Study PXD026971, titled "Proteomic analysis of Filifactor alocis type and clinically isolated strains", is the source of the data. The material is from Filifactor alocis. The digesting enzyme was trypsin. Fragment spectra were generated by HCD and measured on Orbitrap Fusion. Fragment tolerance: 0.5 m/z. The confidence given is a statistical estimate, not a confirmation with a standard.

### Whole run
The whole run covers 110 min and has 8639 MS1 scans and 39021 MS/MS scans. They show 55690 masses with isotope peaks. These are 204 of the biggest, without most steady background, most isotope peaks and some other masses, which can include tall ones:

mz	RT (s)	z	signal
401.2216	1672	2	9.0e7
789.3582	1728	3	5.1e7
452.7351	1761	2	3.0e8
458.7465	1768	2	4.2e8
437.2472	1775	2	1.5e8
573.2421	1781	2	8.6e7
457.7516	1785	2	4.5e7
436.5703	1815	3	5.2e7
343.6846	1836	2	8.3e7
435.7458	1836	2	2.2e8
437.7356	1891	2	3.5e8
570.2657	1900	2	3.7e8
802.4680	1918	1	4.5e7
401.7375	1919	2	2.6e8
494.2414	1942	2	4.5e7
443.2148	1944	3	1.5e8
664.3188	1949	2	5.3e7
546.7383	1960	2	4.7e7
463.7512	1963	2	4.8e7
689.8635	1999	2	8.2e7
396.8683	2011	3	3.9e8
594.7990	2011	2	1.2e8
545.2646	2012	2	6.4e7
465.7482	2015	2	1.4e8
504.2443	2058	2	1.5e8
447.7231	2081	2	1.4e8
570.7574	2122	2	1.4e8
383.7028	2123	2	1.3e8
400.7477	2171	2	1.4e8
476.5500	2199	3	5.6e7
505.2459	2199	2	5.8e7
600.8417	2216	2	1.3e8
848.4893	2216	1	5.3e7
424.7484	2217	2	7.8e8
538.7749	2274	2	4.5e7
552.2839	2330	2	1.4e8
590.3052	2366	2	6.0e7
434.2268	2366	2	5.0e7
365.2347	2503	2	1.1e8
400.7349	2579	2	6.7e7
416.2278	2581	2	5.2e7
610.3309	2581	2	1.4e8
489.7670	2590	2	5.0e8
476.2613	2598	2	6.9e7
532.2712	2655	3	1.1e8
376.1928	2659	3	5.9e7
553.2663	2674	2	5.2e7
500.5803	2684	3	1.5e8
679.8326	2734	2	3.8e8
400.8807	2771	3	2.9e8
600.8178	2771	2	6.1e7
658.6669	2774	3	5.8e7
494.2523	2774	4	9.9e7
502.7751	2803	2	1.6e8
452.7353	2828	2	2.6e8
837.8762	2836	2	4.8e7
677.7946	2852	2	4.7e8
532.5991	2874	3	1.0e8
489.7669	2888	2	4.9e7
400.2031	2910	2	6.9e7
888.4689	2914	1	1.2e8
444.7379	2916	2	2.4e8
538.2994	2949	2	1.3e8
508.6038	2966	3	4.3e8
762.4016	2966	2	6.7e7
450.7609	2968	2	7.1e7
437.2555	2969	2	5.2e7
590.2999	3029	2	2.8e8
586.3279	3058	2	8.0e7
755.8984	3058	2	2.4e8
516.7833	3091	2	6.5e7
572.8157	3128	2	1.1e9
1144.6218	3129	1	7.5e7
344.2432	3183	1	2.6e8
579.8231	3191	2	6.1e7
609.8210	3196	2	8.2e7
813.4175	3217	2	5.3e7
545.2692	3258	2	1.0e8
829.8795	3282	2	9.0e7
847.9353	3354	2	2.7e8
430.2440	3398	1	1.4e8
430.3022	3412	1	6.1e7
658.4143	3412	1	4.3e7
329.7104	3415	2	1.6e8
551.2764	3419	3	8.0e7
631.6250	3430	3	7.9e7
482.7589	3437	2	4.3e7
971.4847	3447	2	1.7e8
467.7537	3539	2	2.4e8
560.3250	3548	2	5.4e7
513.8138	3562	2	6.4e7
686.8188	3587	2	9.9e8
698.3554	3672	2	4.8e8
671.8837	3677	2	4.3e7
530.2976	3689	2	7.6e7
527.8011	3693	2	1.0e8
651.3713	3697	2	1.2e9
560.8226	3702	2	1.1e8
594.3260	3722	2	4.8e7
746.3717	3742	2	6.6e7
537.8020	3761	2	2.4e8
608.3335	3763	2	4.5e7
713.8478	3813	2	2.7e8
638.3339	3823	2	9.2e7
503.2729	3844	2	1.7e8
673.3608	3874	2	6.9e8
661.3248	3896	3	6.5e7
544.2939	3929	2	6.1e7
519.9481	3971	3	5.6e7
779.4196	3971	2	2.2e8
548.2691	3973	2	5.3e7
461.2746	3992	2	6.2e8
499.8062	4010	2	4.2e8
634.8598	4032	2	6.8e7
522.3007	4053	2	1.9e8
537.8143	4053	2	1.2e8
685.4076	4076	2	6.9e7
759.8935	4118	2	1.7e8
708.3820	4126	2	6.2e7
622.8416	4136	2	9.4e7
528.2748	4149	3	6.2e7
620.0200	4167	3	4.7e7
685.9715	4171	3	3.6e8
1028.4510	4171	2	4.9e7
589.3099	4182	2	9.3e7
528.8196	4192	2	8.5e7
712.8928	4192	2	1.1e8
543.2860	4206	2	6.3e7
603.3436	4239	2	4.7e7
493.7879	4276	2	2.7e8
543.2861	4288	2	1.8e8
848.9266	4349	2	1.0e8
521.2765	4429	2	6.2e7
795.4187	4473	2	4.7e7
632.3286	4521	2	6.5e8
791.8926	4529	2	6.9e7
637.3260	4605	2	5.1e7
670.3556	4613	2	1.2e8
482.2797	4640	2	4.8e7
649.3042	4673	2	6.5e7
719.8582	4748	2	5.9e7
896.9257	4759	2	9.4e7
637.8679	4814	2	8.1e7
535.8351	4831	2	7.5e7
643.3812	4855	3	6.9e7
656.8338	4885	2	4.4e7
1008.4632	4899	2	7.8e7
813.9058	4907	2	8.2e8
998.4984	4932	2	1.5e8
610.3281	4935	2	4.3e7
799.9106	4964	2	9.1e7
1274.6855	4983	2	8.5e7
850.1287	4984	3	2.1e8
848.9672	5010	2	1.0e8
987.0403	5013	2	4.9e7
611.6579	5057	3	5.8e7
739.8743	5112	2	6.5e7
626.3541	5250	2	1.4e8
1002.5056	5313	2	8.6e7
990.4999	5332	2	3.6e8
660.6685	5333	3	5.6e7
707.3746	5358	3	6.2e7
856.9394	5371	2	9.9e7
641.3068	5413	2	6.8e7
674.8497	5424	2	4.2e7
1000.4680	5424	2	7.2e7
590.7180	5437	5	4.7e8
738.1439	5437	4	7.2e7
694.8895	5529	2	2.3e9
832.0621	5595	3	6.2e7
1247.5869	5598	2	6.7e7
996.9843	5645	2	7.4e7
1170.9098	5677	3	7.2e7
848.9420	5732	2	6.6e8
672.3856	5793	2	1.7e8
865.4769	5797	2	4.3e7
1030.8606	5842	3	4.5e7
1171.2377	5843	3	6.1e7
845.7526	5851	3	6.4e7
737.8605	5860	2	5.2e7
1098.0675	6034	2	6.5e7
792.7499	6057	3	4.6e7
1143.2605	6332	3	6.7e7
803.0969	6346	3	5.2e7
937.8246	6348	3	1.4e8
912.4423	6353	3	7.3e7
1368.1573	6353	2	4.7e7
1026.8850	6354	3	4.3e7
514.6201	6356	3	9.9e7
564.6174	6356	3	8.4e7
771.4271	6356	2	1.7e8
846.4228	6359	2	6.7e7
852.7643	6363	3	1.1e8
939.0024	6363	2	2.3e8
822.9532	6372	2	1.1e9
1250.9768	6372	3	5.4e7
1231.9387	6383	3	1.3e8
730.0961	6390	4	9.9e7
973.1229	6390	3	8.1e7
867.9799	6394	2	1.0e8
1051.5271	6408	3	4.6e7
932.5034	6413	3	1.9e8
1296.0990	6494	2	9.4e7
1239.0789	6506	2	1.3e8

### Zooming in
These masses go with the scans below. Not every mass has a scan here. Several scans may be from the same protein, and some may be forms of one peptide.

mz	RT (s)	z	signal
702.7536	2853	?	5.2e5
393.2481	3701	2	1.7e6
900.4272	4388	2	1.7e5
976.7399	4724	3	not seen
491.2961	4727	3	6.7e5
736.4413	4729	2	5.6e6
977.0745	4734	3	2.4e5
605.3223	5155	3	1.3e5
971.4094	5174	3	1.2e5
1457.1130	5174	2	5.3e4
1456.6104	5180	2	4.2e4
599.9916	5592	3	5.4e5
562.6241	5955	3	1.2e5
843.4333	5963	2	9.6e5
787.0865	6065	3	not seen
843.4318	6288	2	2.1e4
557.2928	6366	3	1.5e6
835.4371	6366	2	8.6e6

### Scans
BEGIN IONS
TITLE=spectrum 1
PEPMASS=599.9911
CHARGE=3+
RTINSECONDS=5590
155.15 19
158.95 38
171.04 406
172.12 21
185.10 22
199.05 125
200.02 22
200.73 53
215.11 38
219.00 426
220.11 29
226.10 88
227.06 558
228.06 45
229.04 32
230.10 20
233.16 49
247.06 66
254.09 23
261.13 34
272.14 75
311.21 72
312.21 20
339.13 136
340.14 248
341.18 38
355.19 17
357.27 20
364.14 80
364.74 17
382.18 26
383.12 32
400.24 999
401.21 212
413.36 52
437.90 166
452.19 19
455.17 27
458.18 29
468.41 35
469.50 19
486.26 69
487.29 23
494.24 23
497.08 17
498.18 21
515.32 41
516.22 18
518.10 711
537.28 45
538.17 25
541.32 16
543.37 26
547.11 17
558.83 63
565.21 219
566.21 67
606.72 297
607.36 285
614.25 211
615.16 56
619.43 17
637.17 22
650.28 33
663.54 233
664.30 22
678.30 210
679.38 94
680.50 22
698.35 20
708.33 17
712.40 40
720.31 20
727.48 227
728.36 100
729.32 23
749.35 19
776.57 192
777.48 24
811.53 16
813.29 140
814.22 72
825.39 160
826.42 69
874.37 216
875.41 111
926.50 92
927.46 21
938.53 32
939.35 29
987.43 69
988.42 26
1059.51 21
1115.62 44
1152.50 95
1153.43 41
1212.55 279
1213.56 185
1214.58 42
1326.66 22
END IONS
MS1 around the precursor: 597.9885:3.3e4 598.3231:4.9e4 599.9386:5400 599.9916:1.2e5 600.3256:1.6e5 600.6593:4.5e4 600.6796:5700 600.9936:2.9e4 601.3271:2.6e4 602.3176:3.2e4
Leading candidate: DMPELPGAIFIVDPRK 0.99
Ions assigned: 400.24: y(3), 518.10: y(14) 3+, 219.00: a(2), 606.72: y(11) 2+, 1212.55: y(11), 663.54: y(12) 2+, 727.48: y(6), 874.37: y(7), 401.21: y(3) isotope, 614.25: y(5), 776.57: y(14) 2+, 1213.56: y(11) isotope, 437.90: y(7) 2+, 875.41: y(7) isotope, 728.36: y(6) isotope, 987.43: y(8), 247.06: b(2), 615.16: y(5) isotope, 1115.62: y(10), 515.32: y(4), 383.12: y(3)-NH3, 988.42: y(8) isotope, 382.18: y(3)-H2O, 494.24: y(8) 2+, 498.18: y(4)-NH3, 516.22: y(4) isotope

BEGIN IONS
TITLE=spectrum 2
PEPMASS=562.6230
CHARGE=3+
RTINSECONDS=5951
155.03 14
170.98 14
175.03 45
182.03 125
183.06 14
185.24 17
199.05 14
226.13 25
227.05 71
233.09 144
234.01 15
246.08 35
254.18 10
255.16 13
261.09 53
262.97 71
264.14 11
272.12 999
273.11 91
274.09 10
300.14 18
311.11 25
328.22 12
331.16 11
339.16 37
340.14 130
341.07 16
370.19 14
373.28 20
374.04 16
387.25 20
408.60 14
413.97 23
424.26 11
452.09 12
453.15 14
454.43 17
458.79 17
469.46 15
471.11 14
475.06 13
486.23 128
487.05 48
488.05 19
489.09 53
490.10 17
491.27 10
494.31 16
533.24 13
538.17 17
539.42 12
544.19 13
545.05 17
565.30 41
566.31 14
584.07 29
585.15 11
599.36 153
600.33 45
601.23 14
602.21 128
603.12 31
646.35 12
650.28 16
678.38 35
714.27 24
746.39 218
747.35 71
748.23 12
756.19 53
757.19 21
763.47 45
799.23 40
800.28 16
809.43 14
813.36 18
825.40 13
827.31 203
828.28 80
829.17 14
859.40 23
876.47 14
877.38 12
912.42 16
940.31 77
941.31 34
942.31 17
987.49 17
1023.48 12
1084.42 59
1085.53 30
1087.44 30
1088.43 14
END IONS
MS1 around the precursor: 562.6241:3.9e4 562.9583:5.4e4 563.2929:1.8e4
Leading candidate: DM[Oxidation]PELPGAIFIVDPR 0.99
Ions assigned: 272.12: y(2), 746.39: y(6), 827.31: b(8), 599.36: y(5) or y(11) 2+, 486.23: y(4), 602.21: b(5), 828.28: b(8) isotope, 940.31: b(9), 262.97: b(2), 1084.42: y(10), 489.09: b(4), 756.19: b(7), 487.05: y(4) isotope, 175.03: y(1), 941.31: b(9) isotope, 603.12: b(5) isotope, 1085.53: y(10) isotope, 1087.44: b(10), 859.40: y(7), 757.19: b(7) isotope, 387.25: y(3), 490.10: b(4) isotope, 1088.43: b(10) isotope

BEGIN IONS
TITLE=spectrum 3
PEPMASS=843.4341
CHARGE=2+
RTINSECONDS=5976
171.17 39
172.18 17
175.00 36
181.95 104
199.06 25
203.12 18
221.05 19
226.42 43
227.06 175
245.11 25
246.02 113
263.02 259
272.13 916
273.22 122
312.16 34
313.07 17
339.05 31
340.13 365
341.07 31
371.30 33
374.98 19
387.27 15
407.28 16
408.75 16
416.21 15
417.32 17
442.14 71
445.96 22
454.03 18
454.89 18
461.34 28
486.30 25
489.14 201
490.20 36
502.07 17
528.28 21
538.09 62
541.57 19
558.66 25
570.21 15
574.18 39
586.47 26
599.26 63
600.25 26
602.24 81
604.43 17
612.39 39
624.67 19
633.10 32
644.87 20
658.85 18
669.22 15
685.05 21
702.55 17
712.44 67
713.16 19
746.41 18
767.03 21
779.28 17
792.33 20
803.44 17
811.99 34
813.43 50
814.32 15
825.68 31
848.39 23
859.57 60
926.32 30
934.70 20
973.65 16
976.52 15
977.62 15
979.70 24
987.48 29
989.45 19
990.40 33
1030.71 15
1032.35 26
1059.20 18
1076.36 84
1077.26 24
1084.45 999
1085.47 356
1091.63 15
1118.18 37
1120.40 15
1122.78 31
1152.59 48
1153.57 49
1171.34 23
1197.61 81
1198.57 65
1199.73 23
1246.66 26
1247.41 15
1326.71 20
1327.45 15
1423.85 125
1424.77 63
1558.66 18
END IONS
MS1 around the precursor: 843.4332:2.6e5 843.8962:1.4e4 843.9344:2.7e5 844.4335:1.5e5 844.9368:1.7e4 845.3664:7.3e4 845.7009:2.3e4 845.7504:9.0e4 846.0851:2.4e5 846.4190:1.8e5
Same neutral mass as scan 2, at another charge and at about the same time. Shared peaks include that scan's b(4), b(5), y(1), y(2), y(4), y(6), y(7) and y(10).
Leading candidate: DM[Oxidation]PELPGAIFIVDPR 0.99
Ions assigned: 1084.45: y(10), 272.13: y(2), 1085.47: y(10) isotope, 263.02: b(2), 489.14: b(4), 1423.85: y(13), 246.02: b(2)-NH3, 602.24: b(5), 1197.61: y(11), 712.44: y(13) 2+, 1198.57: y(11) isotope, 1424.77: y(13) isotope, 859.57: y(7), 574.18: a(5), 175.00: y(1), 490.20: b(4) isotope, 987.48: y(9), 486.30: y(4), 245.11: b(2)-H2O, 746.41: y(6)

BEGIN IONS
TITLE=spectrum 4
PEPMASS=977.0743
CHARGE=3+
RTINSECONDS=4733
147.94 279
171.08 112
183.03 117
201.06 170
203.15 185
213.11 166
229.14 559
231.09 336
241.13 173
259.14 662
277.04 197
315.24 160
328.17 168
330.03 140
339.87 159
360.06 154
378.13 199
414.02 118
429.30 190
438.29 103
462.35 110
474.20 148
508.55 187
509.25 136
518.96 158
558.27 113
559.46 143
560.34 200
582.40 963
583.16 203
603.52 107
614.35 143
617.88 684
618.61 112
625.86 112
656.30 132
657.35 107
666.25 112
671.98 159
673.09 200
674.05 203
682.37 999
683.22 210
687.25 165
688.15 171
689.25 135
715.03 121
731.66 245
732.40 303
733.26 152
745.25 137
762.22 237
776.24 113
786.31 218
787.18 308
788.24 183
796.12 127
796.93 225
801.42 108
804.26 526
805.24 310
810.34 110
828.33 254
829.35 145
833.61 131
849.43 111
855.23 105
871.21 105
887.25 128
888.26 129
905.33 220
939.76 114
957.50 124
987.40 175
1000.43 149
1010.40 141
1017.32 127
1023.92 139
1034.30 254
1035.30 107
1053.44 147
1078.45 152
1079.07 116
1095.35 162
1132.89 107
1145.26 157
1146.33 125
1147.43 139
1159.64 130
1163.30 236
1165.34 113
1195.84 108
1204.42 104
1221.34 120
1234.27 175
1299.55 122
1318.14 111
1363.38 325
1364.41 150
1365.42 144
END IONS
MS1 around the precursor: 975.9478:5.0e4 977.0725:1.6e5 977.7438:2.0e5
Leading candidate: QGEM[Oxidation]NEVTEEAEVEVVEENTSNSTEE selected as M+1 0.98
Ions assigned: 682.37: b(12) 2+, 582.40: b(10) 2+, 617.88: b(11) 2+, 804.26: b(7), 1363.38: b(12), 805.24: b(7) isotope, 787.18: b(14)-H2O 2+ or b(7)-NH3, 147.94: y(1), 1034.30: b(9), 731.66: b(13) 2+, 1163.30: b(10), 905.33: b(8), 378.13: y(3), 277.04: y(2), 688.15: b(6)-NH3, 360.06: y(3)-H2O, 1364.41: b(12) isotope, 1010.40: y(9), 888.26: b(8)-NH3, 887.25: b(8)-H2O, 1017.32: b(9)-NH3, 1221.34: y(11)-NH3, 776.24: a(7), 666.25: y(6), 1035.30: b(9) isotope

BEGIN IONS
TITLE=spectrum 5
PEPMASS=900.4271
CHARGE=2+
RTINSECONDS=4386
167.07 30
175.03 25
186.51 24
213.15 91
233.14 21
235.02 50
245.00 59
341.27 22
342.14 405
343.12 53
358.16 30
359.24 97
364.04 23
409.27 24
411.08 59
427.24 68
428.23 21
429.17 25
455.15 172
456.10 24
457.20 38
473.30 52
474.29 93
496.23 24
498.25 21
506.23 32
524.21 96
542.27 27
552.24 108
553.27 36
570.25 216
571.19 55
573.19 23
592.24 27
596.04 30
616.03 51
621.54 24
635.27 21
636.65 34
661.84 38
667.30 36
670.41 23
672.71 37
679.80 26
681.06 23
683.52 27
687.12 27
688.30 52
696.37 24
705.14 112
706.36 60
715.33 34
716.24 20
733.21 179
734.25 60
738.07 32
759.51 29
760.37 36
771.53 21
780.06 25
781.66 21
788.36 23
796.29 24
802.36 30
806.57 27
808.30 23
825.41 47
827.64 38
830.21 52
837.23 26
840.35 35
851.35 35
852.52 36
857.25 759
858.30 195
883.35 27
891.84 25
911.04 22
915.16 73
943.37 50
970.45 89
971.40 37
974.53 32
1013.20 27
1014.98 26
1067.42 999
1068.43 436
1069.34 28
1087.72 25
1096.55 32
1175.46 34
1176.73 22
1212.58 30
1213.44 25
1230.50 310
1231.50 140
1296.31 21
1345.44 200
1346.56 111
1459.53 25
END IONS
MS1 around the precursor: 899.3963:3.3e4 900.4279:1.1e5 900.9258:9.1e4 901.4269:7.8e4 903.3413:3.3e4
Leading candidate: PDEIDYPIPGNDDAIR 0.99
Ions assigned: 1067.42: y(10), 857.25: y(8), 1068.43: y(10) isotope, 342.14: b(3), 1230.50: y(11), 570.25: b(5), 1345.44: y(12), 858.30: y(8) isotope, 733.21: b(6), 455.15: b(4), 1231.50: y(11) isotope, 705.14: a(6), 1346.56: y(12) isotope, 552.24: b(5)-H2O, 359.24: y(3), 474.29: y(4), 213.15: b(2), 970.45: y(9), 427.24: a(4), 734.25: b(6) isotope, 830.21: b(7), 943.37: b(8), 457.20: y(4)-NH3, 971.40: y(9) isotope, 760.37: y(7), 553.27: b(5)-H2O isotope, 840.35: y(8)-NH3, 715.33: b(6)-H2O, 802.36: a(7), 1212.58: y(11)-H2O, 542.27: a(5), 175.03: y(1), 456.10: b(4) isotope, 341.27: y(3)-H2O, 716.24: b(6)-H2O isotope

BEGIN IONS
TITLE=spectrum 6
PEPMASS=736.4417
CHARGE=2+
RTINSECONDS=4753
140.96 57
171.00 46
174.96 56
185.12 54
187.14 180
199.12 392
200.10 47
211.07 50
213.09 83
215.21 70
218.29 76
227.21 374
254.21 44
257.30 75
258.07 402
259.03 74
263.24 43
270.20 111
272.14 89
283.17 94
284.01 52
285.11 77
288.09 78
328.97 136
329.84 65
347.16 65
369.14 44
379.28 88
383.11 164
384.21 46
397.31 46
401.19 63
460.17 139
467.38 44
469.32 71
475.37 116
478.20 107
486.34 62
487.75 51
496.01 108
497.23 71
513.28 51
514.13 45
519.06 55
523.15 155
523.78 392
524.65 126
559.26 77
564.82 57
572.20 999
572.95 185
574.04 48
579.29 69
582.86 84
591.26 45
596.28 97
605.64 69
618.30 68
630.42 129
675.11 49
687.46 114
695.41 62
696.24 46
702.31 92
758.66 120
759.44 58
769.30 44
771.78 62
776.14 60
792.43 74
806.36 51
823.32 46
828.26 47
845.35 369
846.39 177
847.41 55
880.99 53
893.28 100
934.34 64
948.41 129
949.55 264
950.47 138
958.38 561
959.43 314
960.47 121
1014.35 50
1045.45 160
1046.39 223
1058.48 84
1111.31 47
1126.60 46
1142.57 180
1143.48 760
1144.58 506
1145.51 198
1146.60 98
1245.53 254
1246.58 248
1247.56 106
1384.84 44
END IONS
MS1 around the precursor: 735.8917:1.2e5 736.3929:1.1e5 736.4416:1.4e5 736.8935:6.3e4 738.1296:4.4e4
Leading candidate: LITSVISQAVIEAK 0.99
Ions assigned: 958.38: y(9), 1144.58: y(11), 199.12: a(2), 227.21: b(2), 845.35: y(8), 959.43: y(9) isotope, 1245.53: y(12), 1246.58: y(12) isotope, 1145.51: y(11) isotope, 846.39: y(8) isotope, 460.17: y(4), 630.42: y(6), 559.26: y(5), 347.16: y(3), 828.26: y(8)-NH3, 1126.60: y(11)-H2O

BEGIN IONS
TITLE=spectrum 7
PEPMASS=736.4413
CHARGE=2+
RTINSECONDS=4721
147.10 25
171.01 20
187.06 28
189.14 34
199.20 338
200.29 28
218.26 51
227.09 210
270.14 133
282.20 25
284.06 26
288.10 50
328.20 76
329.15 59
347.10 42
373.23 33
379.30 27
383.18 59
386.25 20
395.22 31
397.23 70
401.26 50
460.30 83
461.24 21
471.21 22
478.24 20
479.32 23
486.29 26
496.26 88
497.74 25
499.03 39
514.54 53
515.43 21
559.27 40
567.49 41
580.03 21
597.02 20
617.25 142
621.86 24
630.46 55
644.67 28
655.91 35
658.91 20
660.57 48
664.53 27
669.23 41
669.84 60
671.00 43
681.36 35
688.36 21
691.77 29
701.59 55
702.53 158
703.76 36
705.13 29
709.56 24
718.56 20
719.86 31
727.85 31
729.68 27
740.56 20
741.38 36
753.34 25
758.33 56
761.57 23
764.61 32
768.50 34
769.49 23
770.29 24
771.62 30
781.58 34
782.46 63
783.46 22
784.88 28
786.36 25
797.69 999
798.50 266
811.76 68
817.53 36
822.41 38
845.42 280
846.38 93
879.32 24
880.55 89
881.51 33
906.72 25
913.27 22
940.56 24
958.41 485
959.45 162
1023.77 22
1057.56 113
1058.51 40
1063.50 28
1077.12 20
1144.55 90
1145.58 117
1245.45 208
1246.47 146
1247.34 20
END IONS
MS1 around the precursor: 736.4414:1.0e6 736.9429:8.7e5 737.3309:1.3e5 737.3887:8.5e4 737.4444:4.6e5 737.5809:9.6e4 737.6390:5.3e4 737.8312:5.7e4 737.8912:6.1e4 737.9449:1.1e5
Same precursor as scan 6. The peaks in common include that scan's b(2), y(3), y(4), y(5), y(8), y(9), y(11) and y(12).
Leading candidate: LITSVISQAVIEAK 0.99
Ions assigned: 958.41: y(9), 199.20: a(2), 845.42: y(8), 227.09: b(2), 1245.45: y(12), 959.45: y(9) isotope, 1246.47: y(12) isotope, 1057.56: y(10), 846.38: y(8) isotope, 1144.55: y(11), 496.26: b(5)-H2O, 460.30: y(4), 328.20: b(3), 397.23: b(4)-H2O, 758.33: y(7), 347.10: y(3), 1058.51: y(10) isotope, 559.27: y(5), 741.38: y(7)-NH3, 486.29: a(5), 147.10: y(1), 940.56: y(9)-H2O, 461.24: y(4) isotope

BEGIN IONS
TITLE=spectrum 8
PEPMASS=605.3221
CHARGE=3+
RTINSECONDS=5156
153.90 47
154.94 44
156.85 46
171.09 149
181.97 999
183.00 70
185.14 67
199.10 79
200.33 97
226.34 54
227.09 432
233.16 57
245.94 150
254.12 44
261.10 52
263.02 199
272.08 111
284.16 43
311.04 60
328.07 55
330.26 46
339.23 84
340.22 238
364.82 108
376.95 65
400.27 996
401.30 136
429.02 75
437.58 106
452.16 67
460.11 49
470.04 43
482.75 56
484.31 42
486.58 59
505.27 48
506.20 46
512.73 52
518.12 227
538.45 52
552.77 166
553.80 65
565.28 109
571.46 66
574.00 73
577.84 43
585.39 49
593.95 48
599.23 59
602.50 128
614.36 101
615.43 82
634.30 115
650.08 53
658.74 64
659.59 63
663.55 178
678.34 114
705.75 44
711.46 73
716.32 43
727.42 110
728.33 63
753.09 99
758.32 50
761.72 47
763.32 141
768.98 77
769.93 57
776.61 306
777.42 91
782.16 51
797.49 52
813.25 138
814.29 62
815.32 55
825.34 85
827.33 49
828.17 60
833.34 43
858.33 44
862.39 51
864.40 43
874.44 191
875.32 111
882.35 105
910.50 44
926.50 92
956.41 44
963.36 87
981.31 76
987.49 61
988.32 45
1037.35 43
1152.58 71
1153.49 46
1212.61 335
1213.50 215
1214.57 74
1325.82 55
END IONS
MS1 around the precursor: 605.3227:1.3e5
Against scan 1, the neutral mass is about 15.99 Da heavier. Shared peaks include that scan's y(5), y(6), y(7), y(8), y(11), y(12) 2+, y(14) 2+ and y(14) 3+. Shifted by that mass: scan 1's b(2) to 263.02.
Leading candidate: DM[Oxidation]PELPGAIFIVDPRK 0.99
Ions assigned: 400.27: y(3), 1212.61: y(11), 776.61: y(14) 2+, 518.12: y(14) 3+, 1213.50: y(11) isotope, 263.02: b(2), 874.44: y(7), 663.55: y(12) 2+, 401.30: y(3) isotope, 875.32: y(7) isotope, 727.42: y(6), 614.36: y(5), 825.34: b(15)-H2O 2+, 987.49: y(8), 1325.82: y(12), 827.33: b(8), 988.32: y(8) isotope

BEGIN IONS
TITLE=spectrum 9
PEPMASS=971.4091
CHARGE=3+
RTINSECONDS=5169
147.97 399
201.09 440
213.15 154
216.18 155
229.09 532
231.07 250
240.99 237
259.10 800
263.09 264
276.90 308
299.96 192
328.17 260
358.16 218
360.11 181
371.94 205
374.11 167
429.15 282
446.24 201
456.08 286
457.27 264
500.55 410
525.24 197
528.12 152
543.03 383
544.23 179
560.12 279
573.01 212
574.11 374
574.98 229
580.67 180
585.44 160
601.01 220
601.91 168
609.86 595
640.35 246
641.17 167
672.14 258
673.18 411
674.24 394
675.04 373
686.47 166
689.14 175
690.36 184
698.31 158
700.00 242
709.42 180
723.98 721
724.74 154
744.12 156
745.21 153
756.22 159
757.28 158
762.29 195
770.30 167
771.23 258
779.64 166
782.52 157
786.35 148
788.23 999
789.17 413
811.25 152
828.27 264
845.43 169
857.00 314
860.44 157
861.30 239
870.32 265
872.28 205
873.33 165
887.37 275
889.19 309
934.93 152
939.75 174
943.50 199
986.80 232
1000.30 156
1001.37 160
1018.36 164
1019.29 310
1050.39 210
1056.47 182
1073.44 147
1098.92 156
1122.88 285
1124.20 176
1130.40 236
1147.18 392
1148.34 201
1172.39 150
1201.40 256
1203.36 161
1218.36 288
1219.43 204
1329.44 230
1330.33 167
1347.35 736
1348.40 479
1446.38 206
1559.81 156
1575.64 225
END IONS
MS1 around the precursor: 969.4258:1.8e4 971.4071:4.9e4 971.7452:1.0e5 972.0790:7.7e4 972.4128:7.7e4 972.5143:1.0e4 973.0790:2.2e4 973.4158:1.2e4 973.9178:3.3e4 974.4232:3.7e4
Leading candidate: QGEMNEVTEEAEVEVVEENTSNSTEE 0.99
Ions assigned: 788.23: b(14) 2+ or b(7), 1347.35: b(12), 723.98: b(13) 2+, 1348.40: b(12) isotope, 147.97: y(1), 1147.18: b(10), 543.03: b(5)-NH3, 574.11: b(10) 2+, 889.19: b(8), 276.90: y(2), 1218.36: b(11), 560.12: b(5), 887.37: b(16) 2+, 1446.38: b(13), 1219.43: b(11) isotope, 1148.34: b(10) isotope, 689.14: b(6), 1018.36: b(9), 1073.44: b(19) 2+

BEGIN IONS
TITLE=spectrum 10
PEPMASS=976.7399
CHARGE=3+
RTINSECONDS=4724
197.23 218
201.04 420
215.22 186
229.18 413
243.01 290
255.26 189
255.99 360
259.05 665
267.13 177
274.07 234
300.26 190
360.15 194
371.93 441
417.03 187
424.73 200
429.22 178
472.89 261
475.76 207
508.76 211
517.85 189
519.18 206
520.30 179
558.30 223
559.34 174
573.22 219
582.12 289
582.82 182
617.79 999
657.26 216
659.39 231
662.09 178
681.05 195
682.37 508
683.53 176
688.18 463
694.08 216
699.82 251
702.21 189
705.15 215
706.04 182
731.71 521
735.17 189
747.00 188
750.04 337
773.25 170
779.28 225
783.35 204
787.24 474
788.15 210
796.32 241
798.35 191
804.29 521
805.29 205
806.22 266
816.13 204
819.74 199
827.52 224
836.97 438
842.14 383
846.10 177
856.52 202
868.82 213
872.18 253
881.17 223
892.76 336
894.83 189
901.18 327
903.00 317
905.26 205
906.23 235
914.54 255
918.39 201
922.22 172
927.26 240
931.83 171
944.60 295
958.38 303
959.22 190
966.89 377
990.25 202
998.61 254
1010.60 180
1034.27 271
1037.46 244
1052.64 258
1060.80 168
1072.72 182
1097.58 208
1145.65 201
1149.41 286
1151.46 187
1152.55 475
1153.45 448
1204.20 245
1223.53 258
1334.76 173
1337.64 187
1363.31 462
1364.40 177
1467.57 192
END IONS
Relative to scan 9, the neutral mass is about 15.99 Da heavier. Moved by the same mass, divided by the ion's charge: that scan's b(6) to 705.15, b(8) to 905.26, b(9) to 1034.27, b(13) 2+ to 731.71.
Leading candidate: QGEM[Oxidation]NEVTEEAEVEVVEENTSNSTEE 0.90
Ions assigned: 731.71: b(13) 2+, 804.29: b(7), 787.24: b(14)-H2O 2+ or b(7)-NH3, 688.18: b(6)-NH3, 1363.31: b(12) or y(24)-H2O 2+, 836.97: b(15)-H2O 2+, 1034.27: b(9), 796.32: b(14) 2+, 881.17: y(8), 705.15: b(6), 905.26: b(8), 805.29: b(7) isotope, 360.15: y(3)-H2O, 1337.64: y(12), 846.10: b(15) 2+

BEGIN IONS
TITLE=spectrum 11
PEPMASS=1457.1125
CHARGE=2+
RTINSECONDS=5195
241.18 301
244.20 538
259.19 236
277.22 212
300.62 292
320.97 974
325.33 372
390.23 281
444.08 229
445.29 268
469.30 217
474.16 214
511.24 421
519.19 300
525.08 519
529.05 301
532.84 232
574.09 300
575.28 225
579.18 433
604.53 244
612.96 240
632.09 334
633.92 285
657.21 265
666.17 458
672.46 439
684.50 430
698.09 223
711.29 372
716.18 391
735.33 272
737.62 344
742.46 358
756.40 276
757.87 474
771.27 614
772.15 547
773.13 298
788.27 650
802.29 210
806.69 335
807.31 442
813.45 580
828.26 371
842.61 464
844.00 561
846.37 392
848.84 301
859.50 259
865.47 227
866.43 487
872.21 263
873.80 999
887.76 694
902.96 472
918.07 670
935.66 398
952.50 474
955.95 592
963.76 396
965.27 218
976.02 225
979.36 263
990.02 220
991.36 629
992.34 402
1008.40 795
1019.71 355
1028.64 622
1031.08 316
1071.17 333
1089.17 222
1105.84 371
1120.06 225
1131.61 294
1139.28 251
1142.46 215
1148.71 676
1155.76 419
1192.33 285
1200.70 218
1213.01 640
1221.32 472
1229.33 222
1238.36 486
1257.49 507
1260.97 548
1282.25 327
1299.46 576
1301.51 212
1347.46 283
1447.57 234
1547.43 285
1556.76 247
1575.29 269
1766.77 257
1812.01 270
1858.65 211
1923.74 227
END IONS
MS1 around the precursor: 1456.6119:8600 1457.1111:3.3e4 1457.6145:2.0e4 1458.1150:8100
Leading candidate: QGEMNEVTEEAEVEVVEENTSNSTEE selected as M+1 0.75 or another sequence or form 0.25
Ions assigned: 788.27: b(7), 771.27: b(7)-NH3, 1238.36: y(11), 666.17: y(6), 579.18: y(5), 1347.46: b(12), 872.21: b(8)-NH3, 1139.28: y(10), 259.19: y(2)-H2O, 1447.57: precursor-H2O 2+, 277.22: y(2)

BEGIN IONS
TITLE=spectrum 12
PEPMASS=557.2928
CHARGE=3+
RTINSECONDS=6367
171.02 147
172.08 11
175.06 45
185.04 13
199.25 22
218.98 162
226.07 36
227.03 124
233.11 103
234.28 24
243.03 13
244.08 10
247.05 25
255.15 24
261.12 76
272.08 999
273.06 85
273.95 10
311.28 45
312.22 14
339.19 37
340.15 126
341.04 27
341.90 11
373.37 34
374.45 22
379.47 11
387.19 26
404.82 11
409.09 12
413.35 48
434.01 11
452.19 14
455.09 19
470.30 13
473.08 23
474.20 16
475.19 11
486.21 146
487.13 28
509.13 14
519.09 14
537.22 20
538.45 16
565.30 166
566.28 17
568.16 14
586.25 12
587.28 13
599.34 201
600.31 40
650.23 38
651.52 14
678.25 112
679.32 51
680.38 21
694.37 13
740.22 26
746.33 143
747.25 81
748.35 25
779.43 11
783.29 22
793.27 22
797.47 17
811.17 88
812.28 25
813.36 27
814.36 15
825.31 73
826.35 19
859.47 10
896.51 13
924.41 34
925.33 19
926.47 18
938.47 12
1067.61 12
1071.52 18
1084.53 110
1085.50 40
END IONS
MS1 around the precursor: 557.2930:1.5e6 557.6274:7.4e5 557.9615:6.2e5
Against scan 2, this peptide measures about 15.99 Da lighter. Shared peaks include scan 2's y(1), y(2), y(3), y(4), y(6) and y(10). Shifted by that mass: scan 2's b(2) to 247.05, b(4) to 473.08, b(7) to 740.22, b(8) to 811.17, b(9) to 924.41.
Leading candidate: DMPELPGAIFIVDPR 0.99
Ions assigned: 272.08: y(2), 599.34: y(5) or y(11) 2+, 218.98: a(2), 486.21: y(4), 746.33: y(6), 1084.53: y(10), 811.17: b(8), 747.25: y(6) isotope, 175.06: y(1), 1085.50: y(10) isotope, 924.41: b(9), 487.13: y(4) isotope, 387.19: y(3), 740.22: b(7), 247.05: b(2), 812.28: b(8) isotope, 255.15: y(2)-NH3, 473.08: b(4), 793.27: b(8)-H2O, 925.33: b(9) isotope

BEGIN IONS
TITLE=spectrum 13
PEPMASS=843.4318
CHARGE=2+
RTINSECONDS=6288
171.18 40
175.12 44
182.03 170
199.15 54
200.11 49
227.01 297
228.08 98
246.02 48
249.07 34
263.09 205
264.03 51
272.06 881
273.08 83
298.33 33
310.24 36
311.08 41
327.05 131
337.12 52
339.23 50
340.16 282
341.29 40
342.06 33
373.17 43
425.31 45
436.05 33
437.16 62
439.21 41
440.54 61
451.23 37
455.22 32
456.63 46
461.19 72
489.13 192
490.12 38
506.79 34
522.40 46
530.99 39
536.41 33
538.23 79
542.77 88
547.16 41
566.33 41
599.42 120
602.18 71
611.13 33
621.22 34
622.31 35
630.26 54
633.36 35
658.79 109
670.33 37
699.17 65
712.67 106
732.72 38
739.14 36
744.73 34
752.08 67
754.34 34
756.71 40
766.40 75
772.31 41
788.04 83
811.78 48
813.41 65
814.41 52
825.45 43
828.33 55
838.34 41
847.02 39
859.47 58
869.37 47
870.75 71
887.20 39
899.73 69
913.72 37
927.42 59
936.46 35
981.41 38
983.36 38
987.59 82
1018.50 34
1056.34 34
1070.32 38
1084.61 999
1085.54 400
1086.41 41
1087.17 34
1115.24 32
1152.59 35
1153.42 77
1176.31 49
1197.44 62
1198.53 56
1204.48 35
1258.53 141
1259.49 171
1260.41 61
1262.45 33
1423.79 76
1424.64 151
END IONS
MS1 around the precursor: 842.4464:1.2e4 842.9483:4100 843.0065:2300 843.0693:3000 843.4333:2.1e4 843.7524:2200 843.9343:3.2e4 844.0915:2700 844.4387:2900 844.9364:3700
Same neutral mass as scan 2, in a different charge state, but 6 min later. Recurring here: scan 2's b(2), b(4), b(5), y(1), y(2), y(7) and y(10).
Leading candidate: DM[Oxidation]PELPGAIFIVDPR 0.99
Ions assigned: 1084.61: y(10), 272.06: y(2), 1085.54: y(10) isotope, 263.09: b(2), 489.13: b(4), 599.42: y(5), 712.67: y(13) 2+, 542.77: y(10) 2+, 987.59: y(9), 1423.79: y(13), 461.19: a(4), 602.18: b(5), 859.47: y(7), 175.12: y(1), 490.12: b(4) isotope

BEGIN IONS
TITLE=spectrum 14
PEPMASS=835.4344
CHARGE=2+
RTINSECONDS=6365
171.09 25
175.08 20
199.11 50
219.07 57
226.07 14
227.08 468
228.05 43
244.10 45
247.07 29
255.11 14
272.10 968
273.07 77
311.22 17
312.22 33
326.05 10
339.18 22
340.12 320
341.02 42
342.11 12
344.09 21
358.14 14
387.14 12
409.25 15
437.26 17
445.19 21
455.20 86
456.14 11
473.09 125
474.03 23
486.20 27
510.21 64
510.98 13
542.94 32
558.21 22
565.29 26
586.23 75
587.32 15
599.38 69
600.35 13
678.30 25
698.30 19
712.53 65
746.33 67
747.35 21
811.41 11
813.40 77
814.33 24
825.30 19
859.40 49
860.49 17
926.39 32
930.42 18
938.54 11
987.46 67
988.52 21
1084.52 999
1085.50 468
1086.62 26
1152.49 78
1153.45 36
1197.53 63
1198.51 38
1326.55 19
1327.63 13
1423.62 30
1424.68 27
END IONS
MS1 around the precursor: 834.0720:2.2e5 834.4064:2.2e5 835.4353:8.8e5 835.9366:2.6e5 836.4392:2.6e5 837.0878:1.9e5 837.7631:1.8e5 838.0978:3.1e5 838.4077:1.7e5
Same neutral mass as scan 12, at another charge and at about the same time. Recurring here: that scan's b(2), b(4), y(1), y(2), y(3), y(4), y(6) and y(10).
Leading candidate: DMPELPGAIFIVDPR 0.99
Ions assigned: 1084.52: y(10), 272.10: y(2), 1085.50: y(10) isotope, 473.09: b(4), 455.20: b(4)-H2O, 586.23: b(5), 987.46: y(9), 746.33: y(6), 712.53: y(13) 2+, 1197.53: y(11), 219.07: a(2), 859.40: y(7), 1198.51: y(11) isotope, 542.94: y(10) 2+, 1423.62: y(13), 247.07: b(2), 486.20: y(4), 1424.68: y(13) isotope, 474.03: b(4) isotope, 558.21: a(5), 988.52: y(9) isotope, 445.19: a(4), 344.09: b(3), 747.35: y(6) isotope, 175.08: y(1), 860.49: y(7) isotope, 587.32: b(5) isotope, 387.14: y(3), 456.14: b(4)-H2O isotope, 326.05: b(3)-H2O

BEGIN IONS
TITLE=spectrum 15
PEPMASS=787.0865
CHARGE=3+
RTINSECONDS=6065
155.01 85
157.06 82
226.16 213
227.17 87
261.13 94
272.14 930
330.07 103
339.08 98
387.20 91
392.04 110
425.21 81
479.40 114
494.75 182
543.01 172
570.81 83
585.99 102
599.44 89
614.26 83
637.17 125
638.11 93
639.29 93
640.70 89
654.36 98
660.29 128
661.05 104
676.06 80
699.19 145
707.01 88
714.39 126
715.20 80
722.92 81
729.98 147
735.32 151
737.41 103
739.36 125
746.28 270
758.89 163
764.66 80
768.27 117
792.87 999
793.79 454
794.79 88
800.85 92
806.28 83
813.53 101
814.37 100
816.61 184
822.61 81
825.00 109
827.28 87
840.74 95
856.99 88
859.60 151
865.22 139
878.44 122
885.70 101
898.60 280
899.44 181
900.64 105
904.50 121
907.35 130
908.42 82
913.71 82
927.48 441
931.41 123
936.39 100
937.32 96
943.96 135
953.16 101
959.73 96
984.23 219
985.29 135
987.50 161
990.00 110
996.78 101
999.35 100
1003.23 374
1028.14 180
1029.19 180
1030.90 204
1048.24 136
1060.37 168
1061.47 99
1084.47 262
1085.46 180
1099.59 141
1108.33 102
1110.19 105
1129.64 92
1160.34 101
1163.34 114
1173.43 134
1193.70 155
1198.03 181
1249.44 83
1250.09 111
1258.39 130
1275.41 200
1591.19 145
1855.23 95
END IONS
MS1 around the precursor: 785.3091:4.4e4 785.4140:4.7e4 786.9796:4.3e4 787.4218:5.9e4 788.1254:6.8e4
Against scan 12, the neutral mass is about 689.38 Da heavier. Recurring here: scan 12's y(2), y(3), y(6) and y(10). Shifted by that mass: scan 12's b(2) to 936.39 (b(8) here).
Leading candidate: YLDGIKDMPELPGAIFIVDPR 0.95
Ions assigned: 272.14: y(2), 746.28: y(6), 1084.47: y(10), 1275.41: b(11), 1085.46: y(10) isotope, 543.01: y(10) 2+, 987.50: y(9), 859.60: y(7), 392.04: b(3), 936.39: b(8), 387.20: y(3), 599.44: y(11) 2+ or y(5), 157.06: y(1)-H2O

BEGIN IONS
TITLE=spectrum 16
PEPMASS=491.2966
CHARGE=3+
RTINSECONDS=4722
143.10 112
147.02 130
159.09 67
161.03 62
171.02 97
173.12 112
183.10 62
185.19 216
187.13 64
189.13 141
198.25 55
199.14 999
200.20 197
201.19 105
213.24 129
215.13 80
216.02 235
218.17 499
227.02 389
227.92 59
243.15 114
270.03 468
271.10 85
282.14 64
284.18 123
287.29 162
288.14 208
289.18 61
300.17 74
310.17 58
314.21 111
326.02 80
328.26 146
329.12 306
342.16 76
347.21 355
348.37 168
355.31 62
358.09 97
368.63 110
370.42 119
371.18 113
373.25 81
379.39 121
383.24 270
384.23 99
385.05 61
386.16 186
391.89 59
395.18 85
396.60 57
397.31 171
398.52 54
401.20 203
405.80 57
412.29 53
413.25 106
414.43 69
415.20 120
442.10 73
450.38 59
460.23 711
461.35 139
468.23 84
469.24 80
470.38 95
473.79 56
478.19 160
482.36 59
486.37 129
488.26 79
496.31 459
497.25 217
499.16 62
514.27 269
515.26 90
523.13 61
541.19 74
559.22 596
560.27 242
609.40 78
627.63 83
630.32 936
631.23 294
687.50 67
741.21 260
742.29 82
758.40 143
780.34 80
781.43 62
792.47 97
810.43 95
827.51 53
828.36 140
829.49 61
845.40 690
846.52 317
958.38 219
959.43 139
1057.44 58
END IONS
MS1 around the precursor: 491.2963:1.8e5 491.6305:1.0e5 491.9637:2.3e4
The same neutral mass as scan 7, at another charge and at about the same time. Shared peaks include that scan's y(1), y(3), y(4), y(5), y(7), y(8), y(9) and y(10).
Leading candidate: LITSVISQAVIEAK 0.99
Ions assigned: 199.14: a(2), 630.32: y(6), 460.23: y(4), 845.40: y(8), 559.22: y(5), 218.17: y(2), 496.31: b(5)-H2O, 227.02: b(2), 347.21: y(3), 846.52: y(8) isotope, 631.23: y(6) isotope, 514.27: b(5), 560.27: y(5) isotope, 958.38: y(9), 328.26: b(3), 758.40: y(7), 959.43: y(9) isotope, 461.35: y(4) isotope, 147.02: y(1), 415.20: b(4), 515.26: b(5) isotope, 609.40: b(6)-H2O, 300.17: a(3), 541.19: y(5)-H2O, 310.17: b(3)-H2O, 1057.44: y(10)

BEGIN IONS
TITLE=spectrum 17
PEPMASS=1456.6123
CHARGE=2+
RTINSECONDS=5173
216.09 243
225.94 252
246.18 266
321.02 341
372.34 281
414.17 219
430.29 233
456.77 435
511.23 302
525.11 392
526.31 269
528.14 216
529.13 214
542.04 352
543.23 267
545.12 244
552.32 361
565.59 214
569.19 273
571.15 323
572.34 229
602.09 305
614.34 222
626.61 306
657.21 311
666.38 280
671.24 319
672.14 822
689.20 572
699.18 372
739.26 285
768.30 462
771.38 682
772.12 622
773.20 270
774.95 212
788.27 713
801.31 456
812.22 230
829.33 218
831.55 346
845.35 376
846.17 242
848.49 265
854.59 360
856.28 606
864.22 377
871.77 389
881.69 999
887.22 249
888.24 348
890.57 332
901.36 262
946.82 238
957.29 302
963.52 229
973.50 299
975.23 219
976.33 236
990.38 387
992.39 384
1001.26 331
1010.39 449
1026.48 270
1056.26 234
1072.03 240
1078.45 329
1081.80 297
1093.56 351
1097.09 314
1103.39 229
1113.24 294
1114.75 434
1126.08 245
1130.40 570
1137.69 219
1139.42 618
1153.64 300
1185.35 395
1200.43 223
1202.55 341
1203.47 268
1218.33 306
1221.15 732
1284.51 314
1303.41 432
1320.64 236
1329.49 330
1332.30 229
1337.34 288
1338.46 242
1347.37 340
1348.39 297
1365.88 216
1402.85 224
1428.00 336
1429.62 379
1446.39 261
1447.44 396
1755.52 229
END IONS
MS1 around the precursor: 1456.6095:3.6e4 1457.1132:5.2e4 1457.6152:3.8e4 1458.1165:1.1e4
Leading candidate: QGEMNEVTEEAEVEVVEENTSNSTEE 0.90
Ions assigned: 788.27: b(7), 1139.42: y(10), 689.20: b(6), 1130.40: b(10)-NH3, 1010.39: y(9), 1447.44: precursor-H2O 2+, 990.38: a(9), 1329.49: b(12)-H2O, 671.24: b(6)-H2O, 666.38: y(6), 1200.43: b(11)-H2O

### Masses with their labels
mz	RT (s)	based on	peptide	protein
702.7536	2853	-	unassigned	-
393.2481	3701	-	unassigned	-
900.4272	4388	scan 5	PDEIDYPIPGNDDAIR	rpsB
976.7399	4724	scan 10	QGEM[Oxidation]NEVTEEAEVEVVEENTSNSTEE	rpsB
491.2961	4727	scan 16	LITSVISQAVIEAK	rpsB
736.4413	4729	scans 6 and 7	LITSVISQAVIEAK	rpsB
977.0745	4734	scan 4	QGEM[Oxidation]NEVTEEAEVEVVEENTSNSTEE selected as M+1	rpsB
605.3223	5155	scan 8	DM[Oxidation]PELPGAIFIVDPRK	rpsB
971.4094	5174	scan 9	QGEMNEVTEEAEVEVVEENTSNSTEE	rpsB
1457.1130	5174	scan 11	QGEMNEVTEEAEVEVVEENTSNSTEE selected as M+1 (uncertain)	rpsB, if the peptide is right
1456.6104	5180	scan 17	QGEMNEVTEEAEVEVVEENTSNSTEE	rpsB
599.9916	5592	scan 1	DMPELPGAIFIVDPRK	rpsB
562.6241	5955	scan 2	DM[Oxidation]PELPGAIFIVDPR	rpsB
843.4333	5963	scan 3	DM[Oxidation]PELPGAIFIVDPR	rpsB
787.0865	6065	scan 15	YLDGIKDMPELPGAIFIVDPR	rpsB
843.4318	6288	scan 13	DM[Oxidation]PELPGAIFIVDPR	rpsB
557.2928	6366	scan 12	DMPELPGAIFIVDPR	rpsB
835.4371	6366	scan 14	DMPELPGAIFIVDPR	rpsB

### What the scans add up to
- Scans 1, 2, 3, 4, 5, 6, 7, 8, 9, 10, 12, 13, 14, 15, 16 and 17: 6 peptides of Small ribosomal subunit protein uS2 (rpsB, D6GRX9). These scans cover residues 148-169, 194-209 and 213-252 of its 252 residues. Scan 11 may belong here too.